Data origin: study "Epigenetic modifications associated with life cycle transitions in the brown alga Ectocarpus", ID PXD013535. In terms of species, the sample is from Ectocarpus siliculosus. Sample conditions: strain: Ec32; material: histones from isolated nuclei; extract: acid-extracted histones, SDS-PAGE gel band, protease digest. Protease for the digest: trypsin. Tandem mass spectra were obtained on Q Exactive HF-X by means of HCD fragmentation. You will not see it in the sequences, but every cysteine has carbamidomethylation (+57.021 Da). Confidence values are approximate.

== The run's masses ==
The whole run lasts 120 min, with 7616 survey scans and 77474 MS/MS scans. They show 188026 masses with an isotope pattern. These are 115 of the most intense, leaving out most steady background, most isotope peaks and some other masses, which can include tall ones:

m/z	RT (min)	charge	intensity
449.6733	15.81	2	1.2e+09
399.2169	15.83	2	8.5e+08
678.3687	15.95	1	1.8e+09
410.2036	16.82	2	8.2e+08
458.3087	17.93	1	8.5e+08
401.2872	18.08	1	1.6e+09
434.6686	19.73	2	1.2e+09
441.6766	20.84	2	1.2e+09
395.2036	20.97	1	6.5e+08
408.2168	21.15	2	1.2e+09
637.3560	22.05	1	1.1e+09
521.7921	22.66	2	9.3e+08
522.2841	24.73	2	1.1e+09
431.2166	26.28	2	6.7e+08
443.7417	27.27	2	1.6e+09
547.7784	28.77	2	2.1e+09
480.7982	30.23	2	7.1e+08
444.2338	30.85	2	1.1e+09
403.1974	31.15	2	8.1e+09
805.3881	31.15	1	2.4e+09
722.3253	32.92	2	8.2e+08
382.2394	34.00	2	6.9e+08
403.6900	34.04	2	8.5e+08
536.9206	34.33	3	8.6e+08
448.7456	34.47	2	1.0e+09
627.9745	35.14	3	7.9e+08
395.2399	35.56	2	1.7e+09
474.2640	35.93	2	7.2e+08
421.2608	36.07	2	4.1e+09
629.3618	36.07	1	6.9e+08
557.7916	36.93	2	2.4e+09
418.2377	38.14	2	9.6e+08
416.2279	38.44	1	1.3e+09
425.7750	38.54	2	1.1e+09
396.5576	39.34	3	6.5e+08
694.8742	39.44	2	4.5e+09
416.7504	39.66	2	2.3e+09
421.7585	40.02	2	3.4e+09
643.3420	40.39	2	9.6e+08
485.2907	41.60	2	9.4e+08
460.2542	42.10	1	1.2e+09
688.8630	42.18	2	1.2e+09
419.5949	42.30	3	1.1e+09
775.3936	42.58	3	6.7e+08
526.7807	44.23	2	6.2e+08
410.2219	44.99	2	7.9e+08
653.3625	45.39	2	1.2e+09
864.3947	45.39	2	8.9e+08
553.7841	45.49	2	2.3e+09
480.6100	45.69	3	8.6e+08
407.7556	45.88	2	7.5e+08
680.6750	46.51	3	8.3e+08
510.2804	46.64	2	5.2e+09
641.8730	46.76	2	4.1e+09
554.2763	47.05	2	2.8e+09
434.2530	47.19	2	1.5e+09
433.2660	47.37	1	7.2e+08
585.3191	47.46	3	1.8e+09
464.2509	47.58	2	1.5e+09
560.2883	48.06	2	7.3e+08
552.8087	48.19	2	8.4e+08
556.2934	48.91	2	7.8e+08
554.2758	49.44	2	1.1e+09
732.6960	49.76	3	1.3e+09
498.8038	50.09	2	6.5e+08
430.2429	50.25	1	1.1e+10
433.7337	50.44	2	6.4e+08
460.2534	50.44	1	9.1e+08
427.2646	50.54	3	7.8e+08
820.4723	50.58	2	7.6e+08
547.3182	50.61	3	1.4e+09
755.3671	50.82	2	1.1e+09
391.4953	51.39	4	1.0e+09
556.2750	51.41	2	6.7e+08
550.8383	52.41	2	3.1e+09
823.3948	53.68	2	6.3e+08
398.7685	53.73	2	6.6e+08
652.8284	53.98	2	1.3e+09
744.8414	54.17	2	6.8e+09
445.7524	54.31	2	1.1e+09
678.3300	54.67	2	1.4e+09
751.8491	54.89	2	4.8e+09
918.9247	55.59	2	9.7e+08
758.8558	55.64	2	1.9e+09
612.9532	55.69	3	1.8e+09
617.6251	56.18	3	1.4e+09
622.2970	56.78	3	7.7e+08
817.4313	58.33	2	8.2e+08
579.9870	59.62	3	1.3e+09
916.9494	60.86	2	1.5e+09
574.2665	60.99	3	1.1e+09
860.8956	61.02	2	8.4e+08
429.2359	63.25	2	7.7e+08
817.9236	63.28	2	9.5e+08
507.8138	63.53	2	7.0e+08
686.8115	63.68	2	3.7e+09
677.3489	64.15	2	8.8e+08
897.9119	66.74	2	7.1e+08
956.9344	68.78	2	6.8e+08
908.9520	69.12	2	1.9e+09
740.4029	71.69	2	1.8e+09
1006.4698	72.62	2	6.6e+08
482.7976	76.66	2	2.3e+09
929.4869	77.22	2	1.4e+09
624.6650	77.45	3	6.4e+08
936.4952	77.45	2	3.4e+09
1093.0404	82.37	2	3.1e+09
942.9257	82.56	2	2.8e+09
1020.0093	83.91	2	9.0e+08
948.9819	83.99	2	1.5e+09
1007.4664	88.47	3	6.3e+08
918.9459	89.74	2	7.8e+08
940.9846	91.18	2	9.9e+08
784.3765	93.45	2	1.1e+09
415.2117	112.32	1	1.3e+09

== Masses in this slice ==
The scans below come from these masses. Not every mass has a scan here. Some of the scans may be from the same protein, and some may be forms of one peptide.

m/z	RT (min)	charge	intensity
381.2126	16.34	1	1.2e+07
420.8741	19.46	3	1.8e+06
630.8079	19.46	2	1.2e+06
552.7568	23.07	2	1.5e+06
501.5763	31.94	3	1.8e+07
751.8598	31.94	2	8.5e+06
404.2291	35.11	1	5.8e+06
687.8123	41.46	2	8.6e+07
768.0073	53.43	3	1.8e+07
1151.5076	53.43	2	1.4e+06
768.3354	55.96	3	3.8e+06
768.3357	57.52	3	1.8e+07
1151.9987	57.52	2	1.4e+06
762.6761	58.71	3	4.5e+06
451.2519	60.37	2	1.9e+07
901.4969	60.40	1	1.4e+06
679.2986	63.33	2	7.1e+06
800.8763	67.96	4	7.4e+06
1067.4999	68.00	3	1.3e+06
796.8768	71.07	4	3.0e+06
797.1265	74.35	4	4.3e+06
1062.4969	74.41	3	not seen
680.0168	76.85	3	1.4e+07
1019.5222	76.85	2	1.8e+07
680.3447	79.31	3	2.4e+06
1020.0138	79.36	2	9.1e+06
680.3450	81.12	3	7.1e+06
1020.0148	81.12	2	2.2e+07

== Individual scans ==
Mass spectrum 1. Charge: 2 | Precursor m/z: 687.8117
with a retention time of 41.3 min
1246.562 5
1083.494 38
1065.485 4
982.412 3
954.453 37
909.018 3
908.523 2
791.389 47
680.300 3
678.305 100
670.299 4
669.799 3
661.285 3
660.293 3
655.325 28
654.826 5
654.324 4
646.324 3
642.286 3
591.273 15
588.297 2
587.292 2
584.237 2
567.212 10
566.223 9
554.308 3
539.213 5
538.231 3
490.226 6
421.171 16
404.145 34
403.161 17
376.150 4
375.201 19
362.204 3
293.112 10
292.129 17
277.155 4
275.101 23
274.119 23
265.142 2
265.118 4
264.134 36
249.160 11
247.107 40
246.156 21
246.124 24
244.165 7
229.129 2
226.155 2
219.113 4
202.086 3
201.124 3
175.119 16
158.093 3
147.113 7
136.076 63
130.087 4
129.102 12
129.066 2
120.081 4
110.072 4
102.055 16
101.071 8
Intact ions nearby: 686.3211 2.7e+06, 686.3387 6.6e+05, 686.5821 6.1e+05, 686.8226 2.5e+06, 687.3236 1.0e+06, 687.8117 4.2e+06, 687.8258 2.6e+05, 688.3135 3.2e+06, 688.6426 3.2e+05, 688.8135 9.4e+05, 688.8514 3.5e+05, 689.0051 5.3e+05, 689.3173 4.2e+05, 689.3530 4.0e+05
Assigned peaks: a1 = 101.07, imm. E = 102.06, imm. Y = 136.08, y1-NH3 = 158.09, y1 = 175.12, internal IS = 201.12, y2-NH3 = 229.13, y2 = 246.16, internal YI-CO = 249.16, a2 = 264.13, internal YE-CO = 265.12, b2-H2O = 274.12, b2-NH3 = 275.10, internal YI = 277.16, b2 = 292.13, internal YE = 293.11, y3 = 375.20, b3-H2O = 403.16, b3-NH3 = 404.15, b3 = 421.17, y4 = 490.23, b4-H2O = 566.22, b4-NH3 = 567.21, b4 = 584.24, y5 = 591.27, y6-H2O = 660.29, y6-NH3 = 661.29, y6 = 678.31, y7 = 791.39, y8 = 954.45, b8-H2O = 982.41, y9-H2O = 1065.49, y9 = 1083.49, y10 = 1246.56
Top candidate: QYEYISTDEAR
Match confidence: 0.99
Protein: alkaline phosphatase (Esi_0002_0097, D7FQ12)

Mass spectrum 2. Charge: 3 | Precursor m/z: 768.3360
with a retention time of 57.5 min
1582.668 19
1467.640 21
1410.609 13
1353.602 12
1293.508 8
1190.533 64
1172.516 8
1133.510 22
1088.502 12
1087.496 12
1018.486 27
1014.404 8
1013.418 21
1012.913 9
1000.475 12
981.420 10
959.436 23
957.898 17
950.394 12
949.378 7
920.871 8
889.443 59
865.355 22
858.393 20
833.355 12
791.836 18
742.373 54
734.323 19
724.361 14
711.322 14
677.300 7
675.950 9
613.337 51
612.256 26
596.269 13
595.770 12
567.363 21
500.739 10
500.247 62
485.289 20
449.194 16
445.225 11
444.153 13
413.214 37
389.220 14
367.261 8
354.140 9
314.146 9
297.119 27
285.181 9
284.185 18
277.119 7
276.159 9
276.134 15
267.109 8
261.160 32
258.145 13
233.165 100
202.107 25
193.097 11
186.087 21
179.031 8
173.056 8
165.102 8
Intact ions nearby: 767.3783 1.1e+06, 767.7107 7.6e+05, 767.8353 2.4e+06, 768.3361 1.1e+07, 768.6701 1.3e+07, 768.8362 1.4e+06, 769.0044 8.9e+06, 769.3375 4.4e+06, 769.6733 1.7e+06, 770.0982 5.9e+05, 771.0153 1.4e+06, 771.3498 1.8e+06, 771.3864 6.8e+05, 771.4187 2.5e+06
Assigned peaks: internal N[+0.9840]G = 173.06, internal QG = 186.09, a2 = 233.17, y2-H2O = 258.15, b2 = 261.16, internal HE = 267.11, internal FQ = 276.13, y2 = 276.16, internal EF = 277.12, internal QGQ = 314.15, internal SHE = 354.14, b3 = 389.22, y3 = 413.21, y7 2+ = 445.23, y4 = 500.25, y8-H2O 2+ = 500.74, y10 2+ = 595.77, y10 2+ 13C = 596.27, y5 = 613.34, y11 2+ = 677.30, y6-H2O = 724.36, y13 2+ = 734.32, y6 = 742.37, y14 2+ = 791.84, y15-CH4SO 2+ = 833.36, y15 2+ = 865.36, y7 = 889.44, y16-NH3 2+ = 920.87, y17-NH3 2+ = 949.38, y17 2+ = 957.90, y8-H2O = 1000.48, y18-H2O 2+ = 1012.91, y18-NH3 2+ = 1013.42, y8 = 1018.49, y9 = 1133.51, y10-H2O = 1172.52, y10 = 1190.53, y11 = 1353.60, y12 = 1410.61, y13 = 1467.64, y14 = 1582.67
Top candidate: LFQGQM[+15.9949]N[+0.9840]GGYGDEFELSHEK
Match confidence: 0.99
Protein: alkaline phosphatase (Esi_0002_0097, D7FQ12)

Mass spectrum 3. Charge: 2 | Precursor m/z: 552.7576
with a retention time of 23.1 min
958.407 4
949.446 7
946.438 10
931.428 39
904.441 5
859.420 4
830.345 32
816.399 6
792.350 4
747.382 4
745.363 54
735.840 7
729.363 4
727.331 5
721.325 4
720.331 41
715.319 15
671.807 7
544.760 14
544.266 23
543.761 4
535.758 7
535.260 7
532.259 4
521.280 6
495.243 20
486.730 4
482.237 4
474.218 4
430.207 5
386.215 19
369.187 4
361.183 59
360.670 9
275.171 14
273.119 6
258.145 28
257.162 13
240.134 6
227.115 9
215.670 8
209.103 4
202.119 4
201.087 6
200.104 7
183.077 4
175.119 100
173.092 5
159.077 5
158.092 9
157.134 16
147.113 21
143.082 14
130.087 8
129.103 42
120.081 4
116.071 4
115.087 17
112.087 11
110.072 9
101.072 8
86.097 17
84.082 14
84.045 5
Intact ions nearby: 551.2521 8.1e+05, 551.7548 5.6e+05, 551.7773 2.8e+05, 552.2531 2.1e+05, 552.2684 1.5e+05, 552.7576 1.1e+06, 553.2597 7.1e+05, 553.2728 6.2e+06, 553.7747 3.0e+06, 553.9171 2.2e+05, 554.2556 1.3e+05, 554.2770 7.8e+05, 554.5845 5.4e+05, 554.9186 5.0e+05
Assigned peaks: imm. E-H2O = 84.05, imm. K-NH3 = 84.08, imm. Q = 101.07, imm. R-NH3 = 112.09, y1-H2O = 129.10, y1-NH3 = 130.09, y1 = 147.11, y2-H2O = 257.16, y2-NH3 = 258.15, y2 = 275.17, y8-NH3 2+ = 486.73, y8 2+ = 495.24, precursor-H2O 2+ = 543.76, b6 = 715.32, b7 = 830.35, b8 = 958.41
Top candidate: DWRAEGDQK
Match confidence: 0.98
Protein: alkaline phosphatase (Esi_0002_0097, D7FQ12)

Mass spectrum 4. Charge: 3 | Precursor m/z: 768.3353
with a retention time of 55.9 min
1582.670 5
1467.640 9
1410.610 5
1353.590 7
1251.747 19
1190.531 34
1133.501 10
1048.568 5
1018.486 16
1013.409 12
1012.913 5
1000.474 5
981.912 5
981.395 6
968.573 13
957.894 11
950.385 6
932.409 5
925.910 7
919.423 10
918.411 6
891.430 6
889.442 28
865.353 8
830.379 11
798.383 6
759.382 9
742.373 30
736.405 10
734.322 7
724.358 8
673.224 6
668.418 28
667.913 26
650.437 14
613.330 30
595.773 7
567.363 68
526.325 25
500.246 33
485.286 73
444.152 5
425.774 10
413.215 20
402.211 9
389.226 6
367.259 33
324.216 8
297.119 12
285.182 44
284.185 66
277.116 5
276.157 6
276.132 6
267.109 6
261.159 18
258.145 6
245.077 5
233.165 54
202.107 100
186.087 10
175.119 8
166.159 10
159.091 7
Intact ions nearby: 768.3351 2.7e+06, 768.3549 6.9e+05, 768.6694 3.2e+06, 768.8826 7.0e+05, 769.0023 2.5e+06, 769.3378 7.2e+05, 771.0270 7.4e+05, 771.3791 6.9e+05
The same precursor as scan 2, but 2 min earlier. The peaks in common include scan 2's y10 2+, y11, y12, y13, y13 2+, y14, y15 2+ and y17 2+.
Assigned peaks: a2 = 233.17, y2-H2O = 258.15, b2 = 261.16, y2 = 276.16, y3 = 413.22, y4 = 500.25, y10 2+ = 595.77, y5 = 613.33, y6-H2O = 724.36, y13 2+ = 734.32, y6 = 742.37, y15 2+ = 865.35, y7 = 889.44, y17 2+ = 957.89, y8-H2O = 1000.47, y18-H2O 2+ = 1012.91, y18-NH3 2+ = 1013.41, y8 = 1018.49, y9 = 1133.50, y10 = 1190.53, y11 = 1353.59, y12 = 1410.61, y13 = 1467.64, y14 = 1582.67
Top candidate: LFQGQM[+15.9949]N[+0.9840]GGYGDEFELSHEK
Match confidence: 0.99
Protein: alkaline phosphatase (Esi_0002_0097, D7FQ12)

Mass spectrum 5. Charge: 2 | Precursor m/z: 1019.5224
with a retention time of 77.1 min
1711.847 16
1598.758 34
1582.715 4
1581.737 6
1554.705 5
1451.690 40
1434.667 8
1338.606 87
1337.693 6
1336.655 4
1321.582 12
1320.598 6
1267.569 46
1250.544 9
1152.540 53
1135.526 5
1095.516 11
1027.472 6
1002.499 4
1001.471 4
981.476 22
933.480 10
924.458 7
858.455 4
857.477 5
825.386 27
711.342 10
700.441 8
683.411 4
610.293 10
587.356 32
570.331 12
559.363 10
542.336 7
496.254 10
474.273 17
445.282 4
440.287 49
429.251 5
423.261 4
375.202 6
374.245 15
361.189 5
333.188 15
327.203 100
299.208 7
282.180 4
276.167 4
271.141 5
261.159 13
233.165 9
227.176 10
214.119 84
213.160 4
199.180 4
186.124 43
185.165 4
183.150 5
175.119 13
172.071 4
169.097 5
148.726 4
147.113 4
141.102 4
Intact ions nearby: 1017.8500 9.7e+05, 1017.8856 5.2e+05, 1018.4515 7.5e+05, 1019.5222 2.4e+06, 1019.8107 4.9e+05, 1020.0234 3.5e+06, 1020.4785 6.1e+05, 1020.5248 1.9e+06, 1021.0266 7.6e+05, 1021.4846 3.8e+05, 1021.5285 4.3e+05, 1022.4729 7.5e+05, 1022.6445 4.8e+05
Assigned peaks: internal GN = 172.07, y1 = 175.12, internal VI-CO = 185.17, a2 = 186.12, internal IL-CO = 199.18, internal VI = 213.16, b2 = 214.12, internal IL = 227.18, internal LF-CO = 233.17, internal LF = 261.16, internal NGV = 271.14, y2 = 276.17, a3 = 299.21, b3 = 327.20, y3 = 333.19, internal ILF = 374.25, b4-NH3 = 423.26, b4 = 440.29, internal LFIA = 445.28, y4 = 496.25, a5 = 559.36, b5-NH3 = 570.33, b5 = 587.36, y5 = 610.29, b6-NH3 = 683.41, b6 = 700.44, y6 = 711.34, y7 = 825.39, y8 = 924.46, y9 = 981.48, y10 = 1095.52, y11 = 1152.54, y12-NH3 = 1250.54, y12 = 1267.57, y13-H2O = 1320.60, y13-NH3 = 1321.58, y13 = 1338.61, y14-NH3 = 1434.67, y14 = 1451.69, y15-NH3 = 1581.74, y15 = 1598.76, y16 = 1711.85
Top candidate: NVILFIADGNGVNTNYGTR
Match confidence: 0.99
Protein: alkaline phosphatase (Esi_0002_0097, D7FQ12)

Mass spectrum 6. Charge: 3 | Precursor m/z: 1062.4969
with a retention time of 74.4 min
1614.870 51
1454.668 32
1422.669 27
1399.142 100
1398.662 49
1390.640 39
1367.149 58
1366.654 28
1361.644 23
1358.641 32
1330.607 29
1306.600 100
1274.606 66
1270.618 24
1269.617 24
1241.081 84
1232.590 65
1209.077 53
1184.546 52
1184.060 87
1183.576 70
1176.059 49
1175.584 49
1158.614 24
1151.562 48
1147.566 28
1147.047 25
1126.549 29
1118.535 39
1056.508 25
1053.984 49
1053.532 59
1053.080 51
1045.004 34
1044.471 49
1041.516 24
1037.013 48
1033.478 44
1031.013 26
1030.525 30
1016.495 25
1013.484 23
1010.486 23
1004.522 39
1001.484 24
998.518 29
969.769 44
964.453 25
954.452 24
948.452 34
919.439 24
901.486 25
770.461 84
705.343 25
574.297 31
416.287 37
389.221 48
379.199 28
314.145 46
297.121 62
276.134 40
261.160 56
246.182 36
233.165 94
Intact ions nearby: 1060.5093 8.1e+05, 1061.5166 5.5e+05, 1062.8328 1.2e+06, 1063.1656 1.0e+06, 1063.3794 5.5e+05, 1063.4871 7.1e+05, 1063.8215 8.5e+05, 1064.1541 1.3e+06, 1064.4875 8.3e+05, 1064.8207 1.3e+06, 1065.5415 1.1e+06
Against scan 2, the neutral mass is about 882.48 Da heavier. The peaks in common include that scan's b2 and b3. Shifted by that mass, divided by the ion's charge: that scan's y15 2+ to 1306.60 (y23 2+ here), y17 2+ to 1399.14 (y25 2+ here).
Assigned peaks: a2 = 233.17, y2 = 246.18, b2 = 261.16, internal QGQ = 314.15, b3 = 389.22, y4 = 416.29, b5 = 574.30, b6 = 705.34, y7 = 770.46, y17 2+ = 1016.50, y18 2+ = 1045.00, precursor-H2O 3+ = 1056.51, y19 2+ = 1126.55, y21-CH4SO 2+ = 1151.56, y21 2+ = 1183.58, y22-CH4SO 2+ = 1209.08, y22-NH3 2+ = 1232.59, y22 2+ = 1241.08, y23-CH4SO 2+ = 1274.61, y23 2+ = 1306.60, y24-H2O 2+ = 1361.64, y25-CH4SO 2+ = 1367.15, y25-NH3 2+ = 1390.64, y25 2+ = 1399.14, y26-NH3 2+ = 1454.67
Top candidate: LFQGQMN[+0.9840]GGYGDEFELSHEKM[+15.9949]PWAGLVK
Match confidence: 0.55
Other candidates: LFQGQMN[+0.9840]GGYGDEFELSH[+15.9949]EKMPWAGLVK [0.25]
The fragments leave the site open.
Protein: alkaline phosphatase (Esi_0002_0097, D7FQ12)

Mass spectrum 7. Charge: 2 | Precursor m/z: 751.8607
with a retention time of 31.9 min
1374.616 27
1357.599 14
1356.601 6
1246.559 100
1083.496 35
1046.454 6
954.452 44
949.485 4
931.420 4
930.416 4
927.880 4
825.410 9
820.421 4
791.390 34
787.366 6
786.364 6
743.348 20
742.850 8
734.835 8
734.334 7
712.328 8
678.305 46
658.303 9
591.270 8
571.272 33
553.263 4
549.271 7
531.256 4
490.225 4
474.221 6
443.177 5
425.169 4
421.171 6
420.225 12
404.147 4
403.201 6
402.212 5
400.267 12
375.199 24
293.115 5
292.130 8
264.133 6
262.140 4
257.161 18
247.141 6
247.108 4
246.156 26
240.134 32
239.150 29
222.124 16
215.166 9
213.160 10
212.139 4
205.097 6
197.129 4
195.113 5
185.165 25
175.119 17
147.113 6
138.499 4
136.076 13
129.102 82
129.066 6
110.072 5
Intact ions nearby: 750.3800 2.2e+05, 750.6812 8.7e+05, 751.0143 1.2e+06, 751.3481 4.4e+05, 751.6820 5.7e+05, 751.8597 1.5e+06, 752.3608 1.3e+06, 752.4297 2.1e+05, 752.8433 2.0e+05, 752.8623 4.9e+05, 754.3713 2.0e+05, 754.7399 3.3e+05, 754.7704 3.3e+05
Relative to scan 1, the neutral mass is about 128.10 Da heavier. The peaks in common include scan 1's y3, y4, y5, y6, y7, y8, y9 and y10. Moved by the same mass: scan 1's b2 to 420.23 (b3 here), b3 to 549.27 (b4 here), b4 to 712.33 (b5 here).
Assigned peaks: imm. Y = 136.08, y1 = 175.12, b2-H2O = 239.15, b2-NH3 = 240.13, y2 = 246.16, b2 = 257.16, internal QY-CO = 264.13, internal QY = 292.13, internal YE = 293.12, y3 = 375.20, b3-H2O = 402.21, b3-NH3 = 403.20, b3 = 420.23, internal QYE = 421.17, y4 = 490.23, b4-H2O = 531.26, b4 = 549.27, y5 = 591.27, y6 = 678.31, b5 = 712.33, precursor-H2O 2+ = 742.85, precursor-NH3 2+ = 743.35, y7 = 791.39, b6 = 825.41, y8 = 954.45, y9 = 1083.50, y10 = 1246.56, y11-H2O = 1356.60, y11-NH3 = 1357.60, y11 = 1374.62
Top candidate: KQYEYISTDEAR
Match confidence: 0.99
Protein: alkaline phosphatase (Esi_0002_0097, D7FQ12)
Looks chimeric with: LVADHVGQQQEDGSGASPPDDK (3+), giving y1 = 147.11, b2 = 213.16, y2 = 262.14, y4 = 474.22, y5 = 571.27, y6 = 658.30, y8 = 786.36, y10 = 930.42

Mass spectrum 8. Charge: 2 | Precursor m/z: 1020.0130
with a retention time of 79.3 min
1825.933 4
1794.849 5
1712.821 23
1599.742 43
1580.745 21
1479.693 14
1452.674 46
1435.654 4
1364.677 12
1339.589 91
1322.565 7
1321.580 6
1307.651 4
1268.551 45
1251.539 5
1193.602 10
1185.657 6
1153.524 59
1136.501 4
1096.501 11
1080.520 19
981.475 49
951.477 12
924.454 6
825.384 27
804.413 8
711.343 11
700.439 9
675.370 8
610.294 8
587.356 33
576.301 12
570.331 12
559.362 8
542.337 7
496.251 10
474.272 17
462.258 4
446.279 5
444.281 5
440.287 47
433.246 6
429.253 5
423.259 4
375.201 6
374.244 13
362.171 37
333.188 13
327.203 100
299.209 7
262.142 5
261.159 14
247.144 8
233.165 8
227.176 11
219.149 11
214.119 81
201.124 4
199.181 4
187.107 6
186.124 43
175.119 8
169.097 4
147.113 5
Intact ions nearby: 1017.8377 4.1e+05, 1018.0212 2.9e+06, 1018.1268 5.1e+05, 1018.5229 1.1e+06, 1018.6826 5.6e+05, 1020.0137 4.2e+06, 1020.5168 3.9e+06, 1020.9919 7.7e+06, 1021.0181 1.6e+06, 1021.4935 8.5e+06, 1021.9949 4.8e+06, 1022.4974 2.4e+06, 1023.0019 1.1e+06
Compared with scan 5, this peptide measures about 0.98 Da heavier. Recurring here: that scan's y1, y3, y4, y5, y6, y7, y8 and y9. Shifted by that mass: scan 5's y10 to 1096.50, y11 to 1153.52, y12 to 1268.55, y13 to 1339.59, y14 to 1452.67.
Assigned peaks: y1 = 175.12, a2 = 186.12, internal IL-CO = 199.18, b2 = 214.12, internal IL = 227.18, internal LF-CO = 233.17, internal LF = 261.16, a3 = 299.21, b3 = 327.20, y3 = 333.19, internal ILF = 374.24, b4-NH3 = 423.26, b4 = 440.29, y4 = 496.25, a5 = 559.36, b5-NH3 = 570.33, b5 = 587.36, y5 = 610.29, b6 = 700.44, y6 = 711.34, y7 = 825.38, y8 = 924.45, y9 = 981.48, y10 = 1096.50, y11-NH3 = 1136.50, y11 = 1153.52, y12 = 1268.55, y13-H2O = 1321.58, y13-NH3 = 1322.57, y13 = 1339.59, y14-NH3 = 1435.65, y14 = 1452.67, y15 = 1599.74, y16 = 1712.82
Top candidate: NVILFIADGN[+0.9840]GVNTNYGTR
Match confidence: 0.99
Protein: alkaline phosphatase (Esi_0002_0097, D7FQ12)

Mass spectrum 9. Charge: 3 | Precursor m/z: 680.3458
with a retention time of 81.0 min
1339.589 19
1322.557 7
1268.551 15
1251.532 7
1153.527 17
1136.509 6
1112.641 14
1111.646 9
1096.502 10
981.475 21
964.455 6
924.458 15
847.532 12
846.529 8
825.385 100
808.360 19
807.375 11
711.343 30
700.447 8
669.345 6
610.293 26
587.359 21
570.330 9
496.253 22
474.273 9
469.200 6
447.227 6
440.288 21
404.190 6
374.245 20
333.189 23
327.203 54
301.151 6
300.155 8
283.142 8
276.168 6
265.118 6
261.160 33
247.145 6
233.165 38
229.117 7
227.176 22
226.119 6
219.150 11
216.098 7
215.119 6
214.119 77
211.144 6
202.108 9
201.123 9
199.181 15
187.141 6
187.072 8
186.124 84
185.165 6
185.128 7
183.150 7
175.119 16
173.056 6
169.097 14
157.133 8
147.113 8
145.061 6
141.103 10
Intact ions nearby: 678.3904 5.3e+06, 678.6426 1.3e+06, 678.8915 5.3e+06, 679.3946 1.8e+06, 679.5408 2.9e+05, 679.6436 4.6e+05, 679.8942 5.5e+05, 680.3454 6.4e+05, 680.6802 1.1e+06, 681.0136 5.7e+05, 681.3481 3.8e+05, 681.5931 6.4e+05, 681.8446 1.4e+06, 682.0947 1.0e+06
Same neutral mass as scan 8, in a different charge state, but 2 min later. The peaks in common include that scan's y6, y7, y8, y9, y10, y11, y12 and y13.
Assigned peaks: internal DG-CO = 145.06, internal IA-CO = 157.13, internal DG = 173.06, y1 = 175.12, internal IA = 185.13, a2 = 186.12, internal AD = 187.07, internal IL-CO = 199.18, b2 = 214.12, internal NT = 216.10, internal IL = 227.18, internal LF-CO = 233.17, internal LF = 261.16, y2 = 276.17, internal IAD = 300.16, b3 = 327.20, y3 = 333.19, internal ILF = 374.25, y7-H2O 2+ = 404.19, b4 = 440.29, internal FIAD = 447.23, y4 = 496.25, b5-NH3 = 570.33, b5 = 587.36, y5 = 610.29, b6 = 700.45, y6 = 711.34, y7-H2O = 807.38, y7-NH3 = 808.36, y7 = 825.39, y8 = 924.46, y9-NH3 = 964.46, y9 = 981.48, y10 = 1096.50, y11-NH3 = 1136.51, y11 = 1153.53, y12-NH3 = 1251.53, y12 = 1268.55, y13-NH3 = 1322.56, y13 = 1339.59
Top candidate: NVILFIADGN[+0.9840]GVNTNYGTR
Match confidence: 0.98
Protein: alkaline phosphatase (Esi_0002_0097, D7FQ12)

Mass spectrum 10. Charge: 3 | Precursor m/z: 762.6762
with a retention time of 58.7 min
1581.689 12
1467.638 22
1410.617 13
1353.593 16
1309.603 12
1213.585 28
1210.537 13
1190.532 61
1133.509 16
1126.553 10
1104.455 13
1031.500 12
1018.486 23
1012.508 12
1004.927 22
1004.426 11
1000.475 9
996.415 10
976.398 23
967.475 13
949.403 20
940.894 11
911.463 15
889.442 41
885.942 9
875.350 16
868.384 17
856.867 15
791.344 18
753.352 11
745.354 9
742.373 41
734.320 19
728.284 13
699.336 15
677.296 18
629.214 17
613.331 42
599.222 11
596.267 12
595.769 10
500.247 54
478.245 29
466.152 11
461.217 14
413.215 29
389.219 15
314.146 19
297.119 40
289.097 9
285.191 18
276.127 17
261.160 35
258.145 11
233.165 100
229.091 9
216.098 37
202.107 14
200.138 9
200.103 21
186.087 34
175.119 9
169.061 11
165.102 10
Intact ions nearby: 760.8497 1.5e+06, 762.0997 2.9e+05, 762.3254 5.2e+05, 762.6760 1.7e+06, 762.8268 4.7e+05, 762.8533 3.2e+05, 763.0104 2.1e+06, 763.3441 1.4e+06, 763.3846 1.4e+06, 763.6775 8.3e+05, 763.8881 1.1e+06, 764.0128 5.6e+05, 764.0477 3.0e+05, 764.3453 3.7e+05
Relative to scan 4, the neutral mass is about 16.98 Da lighter. Shared peaks include scan 4's y8, y9, y10, y10 2+, y11, y12, y13 and y13 2+. Moved by the same mass, divided by the ion's charge: scan 4's y15 2+ to 856.87, y17 2+ to 949.40.
Assigned peaks: internal QG = 186.09, internal NGG = 229.09, a2 = 233.17, y2-H2O = 258.15, b2 = 261.16, internal QGQ = 314.15, b3 = 389.22, y3 = 413.22, internal FQGQ = 461.22, y4 = 500.25, y10 2+ = 595.77, y10 2+ 13C = 596.27, y5 = 613.33, y11 2+ = 677.30, y13 2+ = 734.32, y6 = 742.37, y14 2+ = 791.34, y15 2+ = 856.87, y7 = 889.44, y17-NH3 2+ = 940.89, y17 2+ = 949.40, y8-H2O = 1000.48, y18-H2O 2+ = 1004.43, y18-NH3 2+ = 1004.93, y8 = 1018.49, y9 = 1133.51, y10 = 1190.53, y11 = 1353.59, y12 = 1410.62, y13 = 1467.64, y14 = 1581.69
Top candidate: LFQGQMNGGYGDEFELSHEK
Match confidence: 0.99
Protein: alkaline phosphatase (Esi_0002_0097, D7FQ12)

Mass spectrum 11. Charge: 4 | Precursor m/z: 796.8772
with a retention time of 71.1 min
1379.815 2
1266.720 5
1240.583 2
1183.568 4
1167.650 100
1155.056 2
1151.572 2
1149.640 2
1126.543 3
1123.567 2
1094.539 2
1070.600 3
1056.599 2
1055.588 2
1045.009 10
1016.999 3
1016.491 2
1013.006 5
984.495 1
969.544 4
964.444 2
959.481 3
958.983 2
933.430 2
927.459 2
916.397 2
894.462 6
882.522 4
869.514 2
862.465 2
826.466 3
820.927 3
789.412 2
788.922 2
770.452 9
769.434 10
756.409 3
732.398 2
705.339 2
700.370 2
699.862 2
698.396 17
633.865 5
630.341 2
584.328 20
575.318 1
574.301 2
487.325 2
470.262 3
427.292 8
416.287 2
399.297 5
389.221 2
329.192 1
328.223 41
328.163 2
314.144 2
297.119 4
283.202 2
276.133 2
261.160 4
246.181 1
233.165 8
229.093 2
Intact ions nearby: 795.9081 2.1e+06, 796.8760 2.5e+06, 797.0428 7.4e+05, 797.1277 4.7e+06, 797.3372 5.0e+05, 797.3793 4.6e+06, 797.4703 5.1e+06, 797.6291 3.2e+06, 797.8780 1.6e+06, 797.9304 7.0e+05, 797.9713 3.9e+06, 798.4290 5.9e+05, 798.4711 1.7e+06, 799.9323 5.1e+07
Against scan 10, this peptide measures about 898.47 Da heavier. The peaks in common include scan 10's b2 and b3. Shifted by that mass, divided by the ion's charge: scan 10's y10 2+ to 1045.01 (y18 2+ here), y11 2+ to 1126.54 (y19 2+ here), y13 2+ to 1183.57 (y21 2+ here), y14 2+ to 1240.58 (y22 2+ here).
Assigned peaks: internal NGG = 229.09, a2 = 233.17, y2 = 246.18, b2 = 261.16, internal QGQ = 314.14, b3 = 389.22, y4 = 416.29, y5 = 487.33, b5 = 574.30, y12 2+ = 699.86, y12 2+ 13C = 700.37, b6 = 705.34, y13 2+ = 756.41, y7 = 770.45, y14 2+ = 820.93, y15-CH4SO 2+ = 862.47, y15 2+ = 894.46, b9-NH3 = 916.40, b9 = 933.43, y16 2+ = 958.98, y16 2+ 13C = 959.48, y17-CH4SO 2+ = 984.50, y18-CH4SO 2+ = 1013.01, y17 2+ = 1016.49, y17 2+ 13C = 1017.00, y18 2+ = 1045.01, y19-CH4SO 2+ = 1094.54, y19 2+ = 1126.54, y20 2+ = 1155.06, y21 2+ = 1183.57, y22 2+ = 1240.58
Top candidate: LFQGQMNGGYGDEFELSHEKM[+15.9949]PWAGLVK
Match confidence: 0.99
Protein: alkaline phosphatase (Esi_0002_0097, D7FQ12)

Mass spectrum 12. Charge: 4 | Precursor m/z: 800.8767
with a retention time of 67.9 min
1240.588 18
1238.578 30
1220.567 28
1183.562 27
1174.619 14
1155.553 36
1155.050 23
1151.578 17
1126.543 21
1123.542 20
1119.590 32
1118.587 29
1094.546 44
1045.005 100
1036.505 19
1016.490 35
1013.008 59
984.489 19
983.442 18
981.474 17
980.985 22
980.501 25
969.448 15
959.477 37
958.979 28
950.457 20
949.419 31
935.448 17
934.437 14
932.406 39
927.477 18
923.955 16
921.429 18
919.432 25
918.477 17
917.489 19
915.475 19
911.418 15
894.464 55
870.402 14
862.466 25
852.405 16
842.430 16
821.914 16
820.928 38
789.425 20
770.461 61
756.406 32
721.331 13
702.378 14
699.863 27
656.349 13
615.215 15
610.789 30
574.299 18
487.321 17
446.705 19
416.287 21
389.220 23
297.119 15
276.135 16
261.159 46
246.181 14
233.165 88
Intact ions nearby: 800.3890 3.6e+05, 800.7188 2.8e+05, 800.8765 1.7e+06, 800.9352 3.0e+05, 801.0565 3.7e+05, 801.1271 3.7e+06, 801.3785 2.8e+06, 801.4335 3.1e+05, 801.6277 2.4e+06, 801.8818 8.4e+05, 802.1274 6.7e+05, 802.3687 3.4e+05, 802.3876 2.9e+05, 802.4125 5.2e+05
Compared with scan 11, the neutral mass is about 16.00 Da heavier. The peaks in common include that scan's y15 2+, y16 2+, y17 2+, y18 2+, y19 2+, y20 2+, y21 2+ and y22 2+. Shifted by that mass: scan 11's b6 to 721.33, b9 to 949.42.
Assigned peaks: a2 = 233.17, y2 = 246.18, b2 = 261.16, internal FQ = 276.14, b3 = 389.22, y4 = 416.29, y5 = 487.32, b5 = 574.30, y11 2+ = 656.35, y12 2+ = 699.86, b6 = 721.33, y13 2+ = 756.41, y7 = 770.46, y14 2+ = 820.93, y15-CH4SO 2+ = 862.47, y15 2+ = 894.46, y8 = 917.49, a9 = 921.43, b9-NH3 = 932.41, b9 = 949.42, y16-NH3 2+ = 950.46, y16 2+ = 958.98, y16 2+ 13C = 959.48, y18-CH4SO 2+ = 1013.01, y17 2+ = 1016.49, y18-NH3 2+ = 1036.51, y18 2+ = 1045.01, y19-CH4SO 2+ = 1094.55, y19 2+ = 1126.54, y20 2+ = 1155.05, y20 2+ 13C = 1155.55, y10 = 1174.62, y21 2+ = 1183.56, y22 2+ = 1240.59
Top candidate: LFQGQM[+15.9949]NGGYGDEFELSHEKM[+15.9949]PWAGLVK
Match confidence: 0.99
Protein: alkaline phosphatase (Esi_0002_0097, D7FQ12)

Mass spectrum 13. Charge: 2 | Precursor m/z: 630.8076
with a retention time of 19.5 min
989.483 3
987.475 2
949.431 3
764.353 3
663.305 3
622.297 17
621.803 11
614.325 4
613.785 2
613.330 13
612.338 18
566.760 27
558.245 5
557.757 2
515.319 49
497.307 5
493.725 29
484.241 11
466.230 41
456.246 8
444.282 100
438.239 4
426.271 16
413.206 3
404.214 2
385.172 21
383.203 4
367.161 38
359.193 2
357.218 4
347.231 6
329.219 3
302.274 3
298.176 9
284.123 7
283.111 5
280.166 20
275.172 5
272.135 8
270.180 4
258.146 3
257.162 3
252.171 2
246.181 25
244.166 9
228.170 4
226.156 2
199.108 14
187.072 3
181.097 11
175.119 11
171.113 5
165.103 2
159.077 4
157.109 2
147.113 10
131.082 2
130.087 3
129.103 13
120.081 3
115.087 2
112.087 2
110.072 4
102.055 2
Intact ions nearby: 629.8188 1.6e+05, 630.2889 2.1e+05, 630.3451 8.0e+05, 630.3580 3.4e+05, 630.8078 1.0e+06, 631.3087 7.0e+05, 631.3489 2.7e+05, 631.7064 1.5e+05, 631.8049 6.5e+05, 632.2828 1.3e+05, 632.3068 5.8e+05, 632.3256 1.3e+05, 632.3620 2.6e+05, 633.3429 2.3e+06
Assigned peaks: imm. E = 102.06, imm. R-NH3 = 112.09, y1-H2O = 129.10, y1-NH3 = 130.09, y1 = 147.11, y2-H2O = 257.16, y2-NH3 = 258.15, b2 = 272.14, y2 = 275.17, b8 2+ = 493.73, b9 2+ = 557.76, b4 = 614.33, precursor-H2O 2+ = 621.80, precursor-NH3 2+ = 622.30, y8 = 989.48
Top candidate: RDWRAEGDQK
Match confidence: 0.90
Protein: alkaline phosphatase (Esi_0002_0097, D7FQ12)

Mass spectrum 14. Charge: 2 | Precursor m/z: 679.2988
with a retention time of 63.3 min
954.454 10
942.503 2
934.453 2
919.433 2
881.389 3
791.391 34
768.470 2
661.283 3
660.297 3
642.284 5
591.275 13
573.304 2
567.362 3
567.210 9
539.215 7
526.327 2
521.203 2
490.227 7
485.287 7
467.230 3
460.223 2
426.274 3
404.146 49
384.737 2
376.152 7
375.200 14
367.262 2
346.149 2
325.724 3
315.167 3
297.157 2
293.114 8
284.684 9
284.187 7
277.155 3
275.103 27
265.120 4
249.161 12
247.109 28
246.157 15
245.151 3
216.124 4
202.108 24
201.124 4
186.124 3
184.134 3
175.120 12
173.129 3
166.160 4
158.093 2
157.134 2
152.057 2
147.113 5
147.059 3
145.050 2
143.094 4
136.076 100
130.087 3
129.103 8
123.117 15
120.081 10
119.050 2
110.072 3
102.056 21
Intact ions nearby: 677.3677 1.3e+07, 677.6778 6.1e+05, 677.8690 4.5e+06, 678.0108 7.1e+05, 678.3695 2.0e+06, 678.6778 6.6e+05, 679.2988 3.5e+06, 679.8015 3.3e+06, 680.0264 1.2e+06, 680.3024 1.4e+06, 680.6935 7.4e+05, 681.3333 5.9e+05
Against scan 1, the neutral mass is about 17.03 Da lighter. The peaks in common include scan 1's y1, y2, y3, y4, y5, y7 and y8. Moved by the same mass: scan 1's b2 to 275.10, b3 to 404.15, b4 to 567.21.
Assigned peaks: imm. E = 102.06, imm. Y = 136.08, y1-NH3 = 158.09, internal IS-CO = 173.13, y1 = 175.12, internal IS = 201.12, y2 = 246.16, a2 = 247.11, internal YI-CO = 249.16, internal YE-CO = 265.12, b2 = 275.10, internal YI = 277.16, internal YE = 293.11, y3 = 375.20, a3 = 376.15, b3 = 404.15, y4 = 490.23, a4 = 539.22, b4 = 567.21, y5 = 591.28, y6-H2O = 660.30, y6-NH3 = 661.28, y7 = 791.39, y8 = 954.45
Top candidate: [-17.0265]-QYEYISTDEAR
Match confidence: 0.99
Protein: alkaline phosphatase (Esi_0002_0097, D7FQ12)

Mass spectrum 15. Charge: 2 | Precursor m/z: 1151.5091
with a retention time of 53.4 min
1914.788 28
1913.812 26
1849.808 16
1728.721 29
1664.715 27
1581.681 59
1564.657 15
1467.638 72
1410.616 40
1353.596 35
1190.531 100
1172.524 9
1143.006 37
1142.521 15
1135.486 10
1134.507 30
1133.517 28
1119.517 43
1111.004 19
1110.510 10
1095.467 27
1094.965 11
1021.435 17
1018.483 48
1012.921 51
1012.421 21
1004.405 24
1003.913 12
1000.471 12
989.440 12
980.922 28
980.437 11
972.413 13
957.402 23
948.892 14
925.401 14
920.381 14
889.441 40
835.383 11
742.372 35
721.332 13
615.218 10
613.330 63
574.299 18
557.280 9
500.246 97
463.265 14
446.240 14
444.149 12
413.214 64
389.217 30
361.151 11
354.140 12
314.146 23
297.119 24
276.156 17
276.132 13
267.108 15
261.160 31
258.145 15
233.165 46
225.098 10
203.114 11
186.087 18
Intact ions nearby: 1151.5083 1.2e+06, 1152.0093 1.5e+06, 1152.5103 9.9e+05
Compared with scan 4, the neutral mass is about 0.98 Da lighter. The peaks in common include scan 4's y6, y7, y8, y9, y10, y11, y12 and y13. Moved by the same mass, divided by the ion's charge: scan 4's y14 to 1581.68, y17 2+ to 957.40.
Assigned peaks: internal QG = 186.09, internal SH = 225.10, a2 = 233.17, y2-H2O = 258.15, b2 = 261.16, internal HE = 267.11, internal FQ = 276.13, y2 = 276.16, internal QGQ = 314.15, internal SHE = 354.14, b3 = 389.22, y3 = 413.21, b4 = 446.24, y4 = 500.25, b5 = 574.30, y5 = 613.33, b6 = 721.33, y6 = 742.37, b7 = 835.38, y7 = 889.44, y16-NH3 2+ = 920.38, y17-CH4SO 2+ = 925.40, y17-NH3 2+ = 948.89, y17 2+ = 957.40, y8-H2O = 1000.47, y18-H2O 2+ = 1012.42, y18-NH3 2+ = 1012.92, y8 = 1018.48, y18 2+ = 1021.44, y19 2+ = 1094.97, y19 2+ 13C = 1095.47, y9 = 1133.52, y10-H2O = 1172.52, y10 = 1190.53, y11 = 1353.60, y12 = 1410.62, y13 = 1467.64, y14-NH3 = 1564.66, y14 = 1581.68, y15-CH4SO = 1664.72, y15 = 1728.72, y17-CH4SO = 1849.81, y17 = 1913.81
Top candidate: LFQGQM[+15.9949]NGGYGDEFELSHEK
Match confidence: 0.99
Protein: alkaline phosphatase (Esi_0002_0097, D7FQ12)

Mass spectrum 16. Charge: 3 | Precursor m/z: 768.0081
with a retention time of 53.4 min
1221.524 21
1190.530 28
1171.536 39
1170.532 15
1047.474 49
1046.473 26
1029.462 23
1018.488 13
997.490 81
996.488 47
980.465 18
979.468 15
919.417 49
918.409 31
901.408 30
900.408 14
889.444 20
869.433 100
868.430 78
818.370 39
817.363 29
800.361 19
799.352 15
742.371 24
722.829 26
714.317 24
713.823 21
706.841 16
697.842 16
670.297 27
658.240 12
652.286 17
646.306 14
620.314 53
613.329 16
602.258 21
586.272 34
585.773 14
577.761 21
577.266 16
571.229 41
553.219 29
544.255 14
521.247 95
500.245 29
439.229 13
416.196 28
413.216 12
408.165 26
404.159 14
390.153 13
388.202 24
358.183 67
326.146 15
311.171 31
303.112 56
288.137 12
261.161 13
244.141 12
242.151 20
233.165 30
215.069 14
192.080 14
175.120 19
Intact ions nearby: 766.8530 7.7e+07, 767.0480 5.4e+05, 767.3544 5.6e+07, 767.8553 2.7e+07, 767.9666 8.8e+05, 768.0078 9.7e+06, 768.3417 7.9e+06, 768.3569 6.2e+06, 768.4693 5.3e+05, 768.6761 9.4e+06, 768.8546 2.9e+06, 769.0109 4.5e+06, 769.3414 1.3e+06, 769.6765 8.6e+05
The same neutral mass as scan 15, at another charge and at about the same time. Recurring here: that scan's b2, y3, y4, y5, y6, y7, y8 and y10.
Assigned peaks: a2 = 233.17, b2 = 261.16, y3 = 413.22, y4 = 500.25, y5 = 613.33, y6 = 742.37, b7-H2O = 817.36, y7 = 889.44, y8 = 1018.49, y10 = 1190.53
Top candidate: LFQGQM[+15.9949]NGGYGDEFELSHEK
Match confidence: 0.90
Protein: alkaline phosphatase (Esi_0002_0097, D7FQ12)

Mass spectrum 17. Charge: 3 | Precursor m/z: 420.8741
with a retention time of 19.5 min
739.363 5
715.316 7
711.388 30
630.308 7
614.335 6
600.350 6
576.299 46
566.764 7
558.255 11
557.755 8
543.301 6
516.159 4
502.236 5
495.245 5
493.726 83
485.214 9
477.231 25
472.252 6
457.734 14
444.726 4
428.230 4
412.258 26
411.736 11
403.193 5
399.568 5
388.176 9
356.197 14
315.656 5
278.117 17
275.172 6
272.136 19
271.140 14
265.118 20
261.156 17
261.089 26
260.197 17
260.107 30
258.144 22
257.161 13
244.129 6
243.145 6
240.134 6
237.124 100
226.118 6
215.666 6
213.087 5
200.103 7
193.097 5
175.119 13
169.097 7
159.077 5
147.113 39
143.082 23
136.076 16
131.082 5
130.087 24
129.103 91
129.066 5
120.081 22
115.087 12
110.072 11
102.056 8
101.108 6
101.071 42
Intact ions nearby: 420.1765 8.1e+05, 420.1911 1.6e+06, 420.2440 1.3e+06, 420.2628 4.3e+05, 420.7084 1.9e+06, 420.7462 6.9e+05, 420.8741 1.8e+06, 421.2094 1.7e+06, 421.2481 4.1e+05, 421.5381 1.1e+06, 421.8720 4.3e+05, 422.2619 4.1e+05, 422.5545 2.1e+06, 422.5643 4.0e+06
The same neutral mass as scan 13, at another charge and at about the same time. Shared peaks include that scan's b2, b8 2+, b9 2+, y1 and y2.
Assigned peaks: imm. Q = 101.07, imm. K = 101.11, imm. E = 102.06, y1-H2O = 129.10, y1-NH3 = 130.09, y1 = 147.11, y2-H2O = 257.16, y2-NH3 = 258.14, b2 = 272.14, y2 = 275.17, b8-NH3 2+ = 485.21, b8 2+ = 493.73, y8 2+ = 495.25, b9 2+ = 557.76, y5-H2O = 558.26
Top candidate: RDWRAEGDQK
Match confidence: 0.90
Protein: alkaline phosphatase (Esi_0002_0097, D7FQ12)
Looks chimeric with: KPAMPPAK (2+), giving y4 = 412.26, b4 = 428.23, y6 = 614.34, y7 = 711.39

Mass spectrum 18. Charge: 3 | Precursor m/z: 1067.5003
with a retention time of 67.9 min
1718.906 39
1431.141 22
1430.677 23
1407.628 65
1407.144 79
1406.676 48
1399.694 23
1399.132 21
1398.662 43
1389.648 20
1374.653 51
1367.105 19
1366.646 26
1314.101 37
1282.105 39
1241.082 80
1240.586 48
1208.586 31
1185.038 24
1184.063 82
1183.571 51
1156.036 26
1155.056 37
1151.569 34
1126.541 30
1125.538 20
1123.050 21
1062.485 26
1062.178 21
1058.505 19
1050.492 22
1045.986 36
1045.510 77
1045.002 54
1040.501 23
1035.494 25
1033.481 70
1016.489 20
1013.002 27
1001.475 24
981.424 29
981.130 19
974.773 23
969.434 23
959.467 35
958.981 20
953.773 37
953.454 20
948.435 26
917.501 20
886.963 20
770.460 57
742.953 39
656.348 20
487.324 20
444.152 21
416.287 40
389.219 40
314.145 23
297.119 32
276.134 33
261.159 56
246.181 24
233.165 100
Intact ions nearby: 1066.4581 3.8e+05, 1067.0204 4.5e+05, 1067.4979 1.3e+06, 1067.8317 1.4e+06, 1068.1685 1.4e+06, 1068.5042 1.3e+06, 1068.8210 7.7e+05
The same neutral mass as scan 12, in a different charge state and at about the same time. Shared peaks include scan 12's y11 2+, y16 2+, y17 2+, y18 2+, y19 2+, y20 2+, y21 2+ and y22 2+.
Assigned peaks: a2 = 233.17, y2 = 246.18, b2 = 261.16, internal QGQ = 314.15, b3 = 389.22, y4 = 416.29, y5 = 487.32, y11 2+ = 656.35, y7 = 770.46, y8 = 917.50, y16 2+ = 958.98, y18-CH4SO 2+ = 1013.00, y17 2+ = 1016.49, y18 2+ = 1045.00, y18 2+ 13C = 1045.51, y20-CH4SO 2+ = 1123.05, y19 2+ = 1126.54, y21-CH4SO 2+ = 1151.57, y20 2+ = 1155.06, y21 2+ = 1183.57, y21 2+ 13C = 1184.06, y22-CH4SO 2+ = 1208.59, y22 2+ = 1240.59, y22 2+ 13C = 1241.08, y23-CH4SO 2+ = 1282.11, y23 2+ = 1314.10
Top candidate: LFQGQM[+15.9949]NGGYGDEFELSHEKM[+15.9949]PWAGLVK
Match confidence: 0.99
Protein: alkaline phosphatase (Esi_0002_0097, D7FQ12)

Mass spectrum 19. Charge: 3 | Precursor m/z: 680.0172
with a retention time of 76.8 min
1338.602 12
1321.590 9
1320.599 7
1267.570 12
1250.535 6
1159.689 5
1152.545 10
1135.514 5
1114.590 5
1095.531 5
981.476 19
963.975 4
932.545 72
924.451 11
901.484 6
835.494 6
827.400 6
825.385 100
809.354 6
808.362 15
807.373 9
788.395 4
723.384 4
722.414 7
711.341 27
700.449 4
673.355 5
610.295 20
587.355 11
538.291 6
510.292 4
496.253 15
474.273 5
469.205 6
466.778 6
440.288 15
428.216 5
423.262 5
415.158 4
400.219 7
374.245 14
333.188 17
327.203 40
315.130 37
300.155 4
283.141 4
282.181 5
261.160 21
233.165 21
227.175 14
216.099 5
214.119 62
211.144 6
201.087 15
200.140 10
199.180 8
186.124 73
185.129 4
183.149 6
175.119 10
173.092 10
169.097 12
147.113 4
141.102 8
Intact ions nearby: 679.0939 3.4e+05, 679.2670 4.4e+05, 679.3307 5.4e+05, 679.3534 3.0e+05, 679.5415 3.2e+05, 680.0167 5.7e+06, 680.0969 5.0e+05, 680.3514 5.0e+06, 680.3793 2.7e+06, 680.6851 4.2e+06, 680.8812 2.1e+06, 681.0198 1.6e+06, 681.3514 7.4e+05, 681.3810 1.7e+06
The same neutral mass as scan 5, at another charge and at about the same time. Recurring here: scan 5's y6, y7, y8, y9, y10, y11, y12 and y13.
Assigned peaks: y1 = 175.12, internal IA = 185.13, a2 = 186.12, internal IL-CO = 199.18, b2 = 214.12, internal NT = 216.10, internal IL = 227.18, internal LF-CO = 233.17, internal LF = 261.16, internal IAD = 300.16, b3 = 327.20, y3 = 333.19, internal ILF = 374.25, b4-NH3 = 423.26, b4 = 440.29, y4 = 496.25, b5 = 587.36, y5 = 610.30, y6 = 711.34, y7-H2O = 807.37, y7-NH3 = 808.36, y7 = 825.39, y8 = 924.45, y9 = 981.48, y10 = 1095.53, b11 = 1114.59, y11-NH3 = 1135.51, y11 = 1152.55, y12-NH3 = 1250.54, y12 = 1267.57, y13-H2O = 1320.60, y13-NH3 = 1321.59, y13 = 1338.60
Top candidate: NVILFIADGNGVNTNYGTR
Match confidence: 0.99
Protein: alkaline phosphatase (Esi_0002_0097, D7FQ12)
Looks chimeric with: AENLPLAIDYLK (2+), giving y1 = 147.11, b2 = 201.09, b3 = 315.13, b4 = 428.22, y4 = 538.29, y7 = 835.49, y8 = 932.55

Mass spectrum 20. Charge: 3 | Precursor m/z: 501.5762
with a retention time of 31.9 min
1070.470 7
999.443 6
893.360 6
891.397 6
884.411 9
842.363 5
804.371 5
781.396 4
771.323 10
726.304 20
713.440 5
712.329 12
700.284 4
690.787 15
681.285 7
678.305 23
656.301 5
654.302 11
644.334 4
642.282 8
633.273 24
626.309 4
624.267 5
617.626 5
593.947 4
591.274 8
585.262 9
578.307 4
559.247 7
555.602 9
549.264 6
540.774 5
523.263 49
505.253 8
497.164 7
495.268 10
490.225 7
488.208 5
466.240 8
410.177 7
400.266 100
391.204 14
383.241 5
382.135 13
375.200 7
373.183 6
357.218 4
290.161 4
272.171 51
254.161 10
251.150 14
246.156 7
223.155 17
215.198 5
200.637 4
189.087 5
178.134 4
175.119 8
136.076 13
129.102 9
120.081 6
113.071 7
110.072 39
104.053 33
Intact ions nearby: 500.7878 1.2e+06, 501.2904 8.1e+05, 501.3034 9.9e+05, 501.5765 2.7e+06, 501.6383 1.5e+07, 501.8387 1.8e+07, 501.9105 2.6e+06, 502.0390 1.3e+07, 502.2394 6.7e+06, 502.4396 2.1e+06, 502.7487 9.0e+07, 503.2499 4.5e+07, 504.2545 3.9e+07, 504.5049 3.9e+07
Same neutral mass as scan 7, in a different charge state and at about the same time. The peaks in common include scan 7's b4, b5, y1, y2, y3, y4, y5 and y6.
Assigned peaks: b2-H2O 2+ = 120.08, imm. Y = 136.08, y1 = 175.12, y2 = 246.16, y3 = 375.20, y4 = 490.23, b4 = 549.26, y5 = 591.27, y6 = 678.31, b5 = 712.33
Top candidate: KQYEYISTDEAR
Match confidence: 0.90
Protein: alkaline phosphatase (Esi_0002_0097, D7FQ12)

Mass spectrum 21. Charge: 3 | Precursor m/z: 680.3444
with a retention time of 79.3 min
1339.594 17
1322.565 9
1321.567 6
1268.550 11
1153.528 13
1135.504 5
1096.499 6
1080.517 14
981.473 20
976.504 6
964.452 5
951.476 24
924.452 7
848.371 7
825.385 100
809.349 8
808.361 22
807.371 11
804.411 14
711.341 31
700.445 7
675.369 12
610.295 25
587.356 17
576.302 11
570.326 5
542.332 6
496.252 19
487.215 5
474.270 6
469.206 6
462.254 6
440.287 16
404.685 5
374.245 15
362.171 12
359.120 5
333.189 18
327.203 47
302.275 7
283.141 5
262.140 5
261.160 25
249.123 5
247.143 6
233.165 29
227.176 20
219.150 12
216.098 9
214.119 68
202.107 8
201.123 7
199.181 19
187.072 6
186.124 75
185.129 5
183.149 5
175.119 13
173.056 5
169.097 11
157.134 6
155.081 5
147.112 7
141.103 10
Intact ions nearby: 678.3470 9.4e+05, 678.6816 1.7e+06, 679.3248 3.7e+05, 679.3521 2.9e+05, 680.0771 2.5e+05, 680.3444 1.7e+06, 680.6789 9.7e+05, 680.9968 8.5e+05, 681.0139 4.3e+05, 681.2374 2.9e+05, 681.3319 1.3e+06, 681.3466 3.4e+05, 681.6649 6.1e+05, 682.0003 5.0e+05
The same neutral mass as scan 8, in a different charge state and at about the same time. Shared peaks include that scan's y6, y7, y8, y9, y10, y11, y12 and y13.
Assigned peaks: internal IA-CO = 157.13, internal DG = 173.06, y1 = 175.12, internal IA = 185.13, a2 = 186.12, internal AD = 187.07, internal IL-CO = 199.18, b2 = 214.12, internal NT = 216.10, internal IL = 227.18, internal LF-CO = 233.17, internal LF = 261.16, b3 = 327.20, y3 = 333.19, internal ADGN[+0.9840] = 359.12, internal ILF = 374.25, y7-NH3 2+ = 404.69, b4 = 440.29, y4 = 496.25, b5-NH3 = 570.33, b5 = 587.36, y5 = 610.30, b6 = 700.45, y6 = 711.34, y7-H2O = 807.37, y7-NH3 = 808.36, y7 = 825.39, y8 = 924.45, y9-NH3 = 964.45, y9 = 981.47, y10 = 1096.50, y11-H2O = 1135.50, y11 = 1153.53, y12 = 1268.55, y13-H2O = 1321.57, y13-NH3 = 1322.57, y13 = 1339.59
Top candidate: NVILFIADGN[+0.9840]GVNTNYGTR
Match confidence: 0.98
Protein: alkaline phosphatase (Esi_0002_0097, D7FQ12)

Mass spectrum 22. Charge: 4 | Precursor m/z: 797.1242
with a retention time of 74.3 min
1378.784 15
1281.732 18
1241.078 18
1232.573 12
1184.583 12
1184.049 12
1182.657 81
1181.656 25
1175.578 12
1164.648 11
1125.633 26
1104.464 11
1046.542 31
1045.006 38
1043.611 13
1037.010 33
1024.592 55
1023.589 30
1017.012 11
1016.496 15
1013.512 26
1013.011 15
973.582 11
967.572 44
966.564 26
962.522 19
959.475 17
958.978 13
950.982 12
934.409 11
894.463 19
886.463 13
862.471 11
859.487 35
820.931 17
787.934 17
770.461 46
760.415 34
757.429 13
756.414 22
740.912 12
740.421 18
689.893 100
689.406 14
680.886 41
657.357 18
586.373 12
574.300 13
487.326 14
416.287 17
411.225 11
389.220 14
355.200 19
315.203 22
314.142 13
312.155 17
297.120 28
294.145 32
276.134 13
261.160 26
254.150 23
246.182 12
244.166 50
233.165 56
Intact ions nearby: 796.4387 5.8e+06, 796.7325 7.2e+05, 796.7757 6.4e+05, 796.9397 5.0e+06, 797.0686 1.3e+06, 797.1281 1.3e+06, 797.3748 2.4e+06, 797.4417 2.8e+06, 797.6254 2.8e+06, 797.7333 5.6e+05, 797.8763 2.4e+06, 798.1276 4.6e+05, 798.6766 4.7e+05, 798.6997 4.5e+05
Compared with scan 11, the neutral mass is about 0.99 Da heavier. Recurring here: scan 11's y5, y7, y13 2+, y14 2+, y15 2+, y16 2+, y17 2+ and y18 2+. Moved by the same mass, divided by the ion's charge: scan 11's b9 to 934.41, y22 2+ to 1241.08.
Assigned peaks: a2 = 233.17, y5 2+ = 244.17, y2 = 246.18, b2 = 261.16, b3 = 389.22, y4 = 416.29, y5 = 487.33, b5 = 574.30, y13 2+ = 756.41, y7 = 770.46, y14 2+ = 820.93, y15 2+ = 894.46, b9 = 934.41, y16 2+ = 958.98, y16 2+ 13C = 959.48, y18-CH4SO 2+ = 1013.01, y18-CH4SO 2+ 13C = 1013.51, y17 2+ = 1016.50, y18 2+ = 1045.01, y22-NH3 2+ = 1232.57, y22 2+ = 1241.08
Top candidate: LFQGQMN[+0.9840]GGYGDEFELSHEKM[+15.9949]PWAGLVK
Match confidence: 0.90
Protein: alkaline phosphatase (Esi_0002_0097, D7FQ12)

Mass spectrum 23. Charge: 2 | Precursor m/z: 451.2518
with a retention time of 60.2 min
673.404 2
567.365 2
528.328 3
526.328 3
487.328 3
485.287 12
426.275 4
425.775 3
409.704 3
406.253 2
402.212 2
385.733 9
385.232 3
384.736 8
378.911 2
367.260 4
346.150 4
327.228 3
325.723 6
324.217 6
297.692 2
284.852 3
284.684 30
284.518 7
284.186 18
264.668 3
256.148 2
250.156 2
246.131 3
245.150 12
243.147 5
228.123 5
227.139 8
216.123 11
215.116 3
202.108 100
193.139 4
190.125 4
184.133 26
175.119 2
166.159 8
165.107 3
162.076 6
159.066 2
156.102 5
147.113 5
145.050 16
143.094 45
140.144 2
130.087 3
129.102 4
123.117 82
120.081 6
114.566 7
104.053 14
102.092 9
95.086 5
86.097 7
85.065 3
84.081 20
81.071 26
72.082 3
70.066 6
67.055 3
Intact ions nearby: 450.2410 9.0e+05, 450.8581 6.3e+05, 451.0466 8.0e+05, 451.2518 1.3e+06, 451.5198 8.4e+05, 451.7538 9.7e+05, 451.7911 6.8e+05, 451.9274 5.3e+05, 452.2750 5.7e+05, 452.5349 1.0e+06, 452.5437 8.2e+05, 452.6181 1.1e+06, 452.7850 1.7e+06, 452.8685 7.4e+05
Assigned peaks: imm. P = 70.07, imm. V = 72.08, imm. K-NH3 = 84.08, imm. L/I = 86.10, imm. M = 104.05, y1-H2O = 129.10, y1-NH3 = 130.09, y1 = 147.11, y7 2+ = 385.73, y5 = 487.33, y6 = 673.40
Top candidate: MPWAGLVK
Match confidence: 0.90
Protein: alkaline phosphatase (Esi_0002_0097, D7FQ12)

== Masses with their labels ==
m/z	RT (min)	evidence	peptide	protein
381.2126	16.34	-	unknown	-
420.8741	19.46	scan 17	RDWRAEGDQK	alkaline phosphatase (D7FQ12)
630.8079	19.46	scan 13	RDWRAEGDQK	alkaline phosphatase (D7FQ12)
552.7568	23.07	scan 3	DWRAEGDQK	alkaline phosphatase (D7FQ12)
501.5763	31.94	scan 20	KQYEYISTDEAR	alkaline phosphatase (D7FQ12)
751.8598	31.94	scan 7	KQYEYISTDEAR	alkaline phosphatase (D7FQ12)
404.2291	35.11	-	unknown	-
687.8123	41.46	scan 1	QYEYISTDEAR	alkaline phosphatase (D7FQ12)
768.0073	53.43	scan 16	LFQGQM[+15.9949]NGGYGDEFELSHEK	alkaline phosphatase (D7FQ12)
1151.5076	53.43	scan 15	LFQGQM[+15.9949]NGGYGDEFELSHEK	alkaline phosphatase (D7FQ12)
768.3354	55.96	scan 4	LFQGQM[+15.9949]N[+0.9840]GGYGDEFELSHEK	alkaline phosphatase (D7FQ12)
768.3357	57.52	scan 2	LFQGQM[+15.9949]N[+0.9840]GGYGDEFELSHEK	alkaline phosphatase (D7FQ12)
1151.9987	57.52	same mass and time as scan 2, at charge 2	LFQGQM[+15.9949]N[+0.9840]GGYGDEFELSHEK	alkaline phosphatase (D7FQ12)
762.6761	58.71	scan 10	LFQGQMNGGYGDEFELSHEK	alkaline phosphatase (D7FQ12)
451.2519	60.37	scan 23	MPWAGLVK	alkaline phosphatase (D7FQ12)
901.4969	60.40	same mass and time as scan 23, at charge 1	MPWAGLVK	alkaline phosphatase (D7FQ12)
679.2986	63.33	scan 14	[-17.0265]-QYEYISTDEAR	alkaline phosphatase (D7FQ12)
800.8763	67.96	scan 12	LFQGQM[+15.9949]NGGYGDEFELSHEKM[+15.9949]PWAGLVK	alkaline phosphatase (D7FQ12)
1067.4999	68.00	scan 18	LFQGQM[+15.9949]NGGYGDEFELSHEKM[+15.9949]PWAGLVK	alkaline phosphatase (D7FQ12)
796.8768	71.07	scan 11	LFQGQMNGGYGDEFELSHEKM[+15.9949]PWAGLVK	alkaline phosphatase (D7FQ12)
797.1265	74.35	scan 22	LFQGQMN[+0.9840]GGYGDEFELSHEKM[+15.9949]PWAGLVK	alkaline phosphatase (D7FQ12)
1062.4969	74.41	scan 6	LFQGQMN[+0.9840]GGYGDEFELSHEKM[+15.9949]PWAGLVK (site uncertain)	alkaline phosphatase (D7FQ12)
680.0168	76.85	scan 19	NVILFIADGNGVNTNYGTR	alkaline phosphatase (D7FQ12)
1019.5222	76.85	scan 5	NVILFIADGNGVNTNYGTR	alkaline phosphatase (D7FQ12)
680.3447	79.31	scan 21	NVILFIADGN[+0.9840]GVNTNYGTR	alkaline phosphatase (D7FQ12)
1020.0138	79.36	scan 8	NVILFIADGN[+0.9840]GVNTNYGTR	alkaline phosphatase (D7FQ12)
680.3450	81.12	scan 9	NVILFIADGN[+0.9840]GVNTNYGTR	alkaline phosphatase (D7FQ12)
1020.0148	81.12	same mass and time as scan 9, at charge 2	NVILFIADGN[+0.9840]GVNTNYGTR	alkaline phosphatase (D7FQ12)

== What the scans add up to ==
- Scans 1, 2, 3, 4, 5, 6, 7, 8, 9, 10, 11, 12, 13, 14, 15, 16, 17, 18, 19, 20, 21, 22 and 23: 8 peptides of alkaline phosphatase (Esi_0002_0097, D7FQ12). These scans cover residues 21-30 and 36-94 of its 511 residues.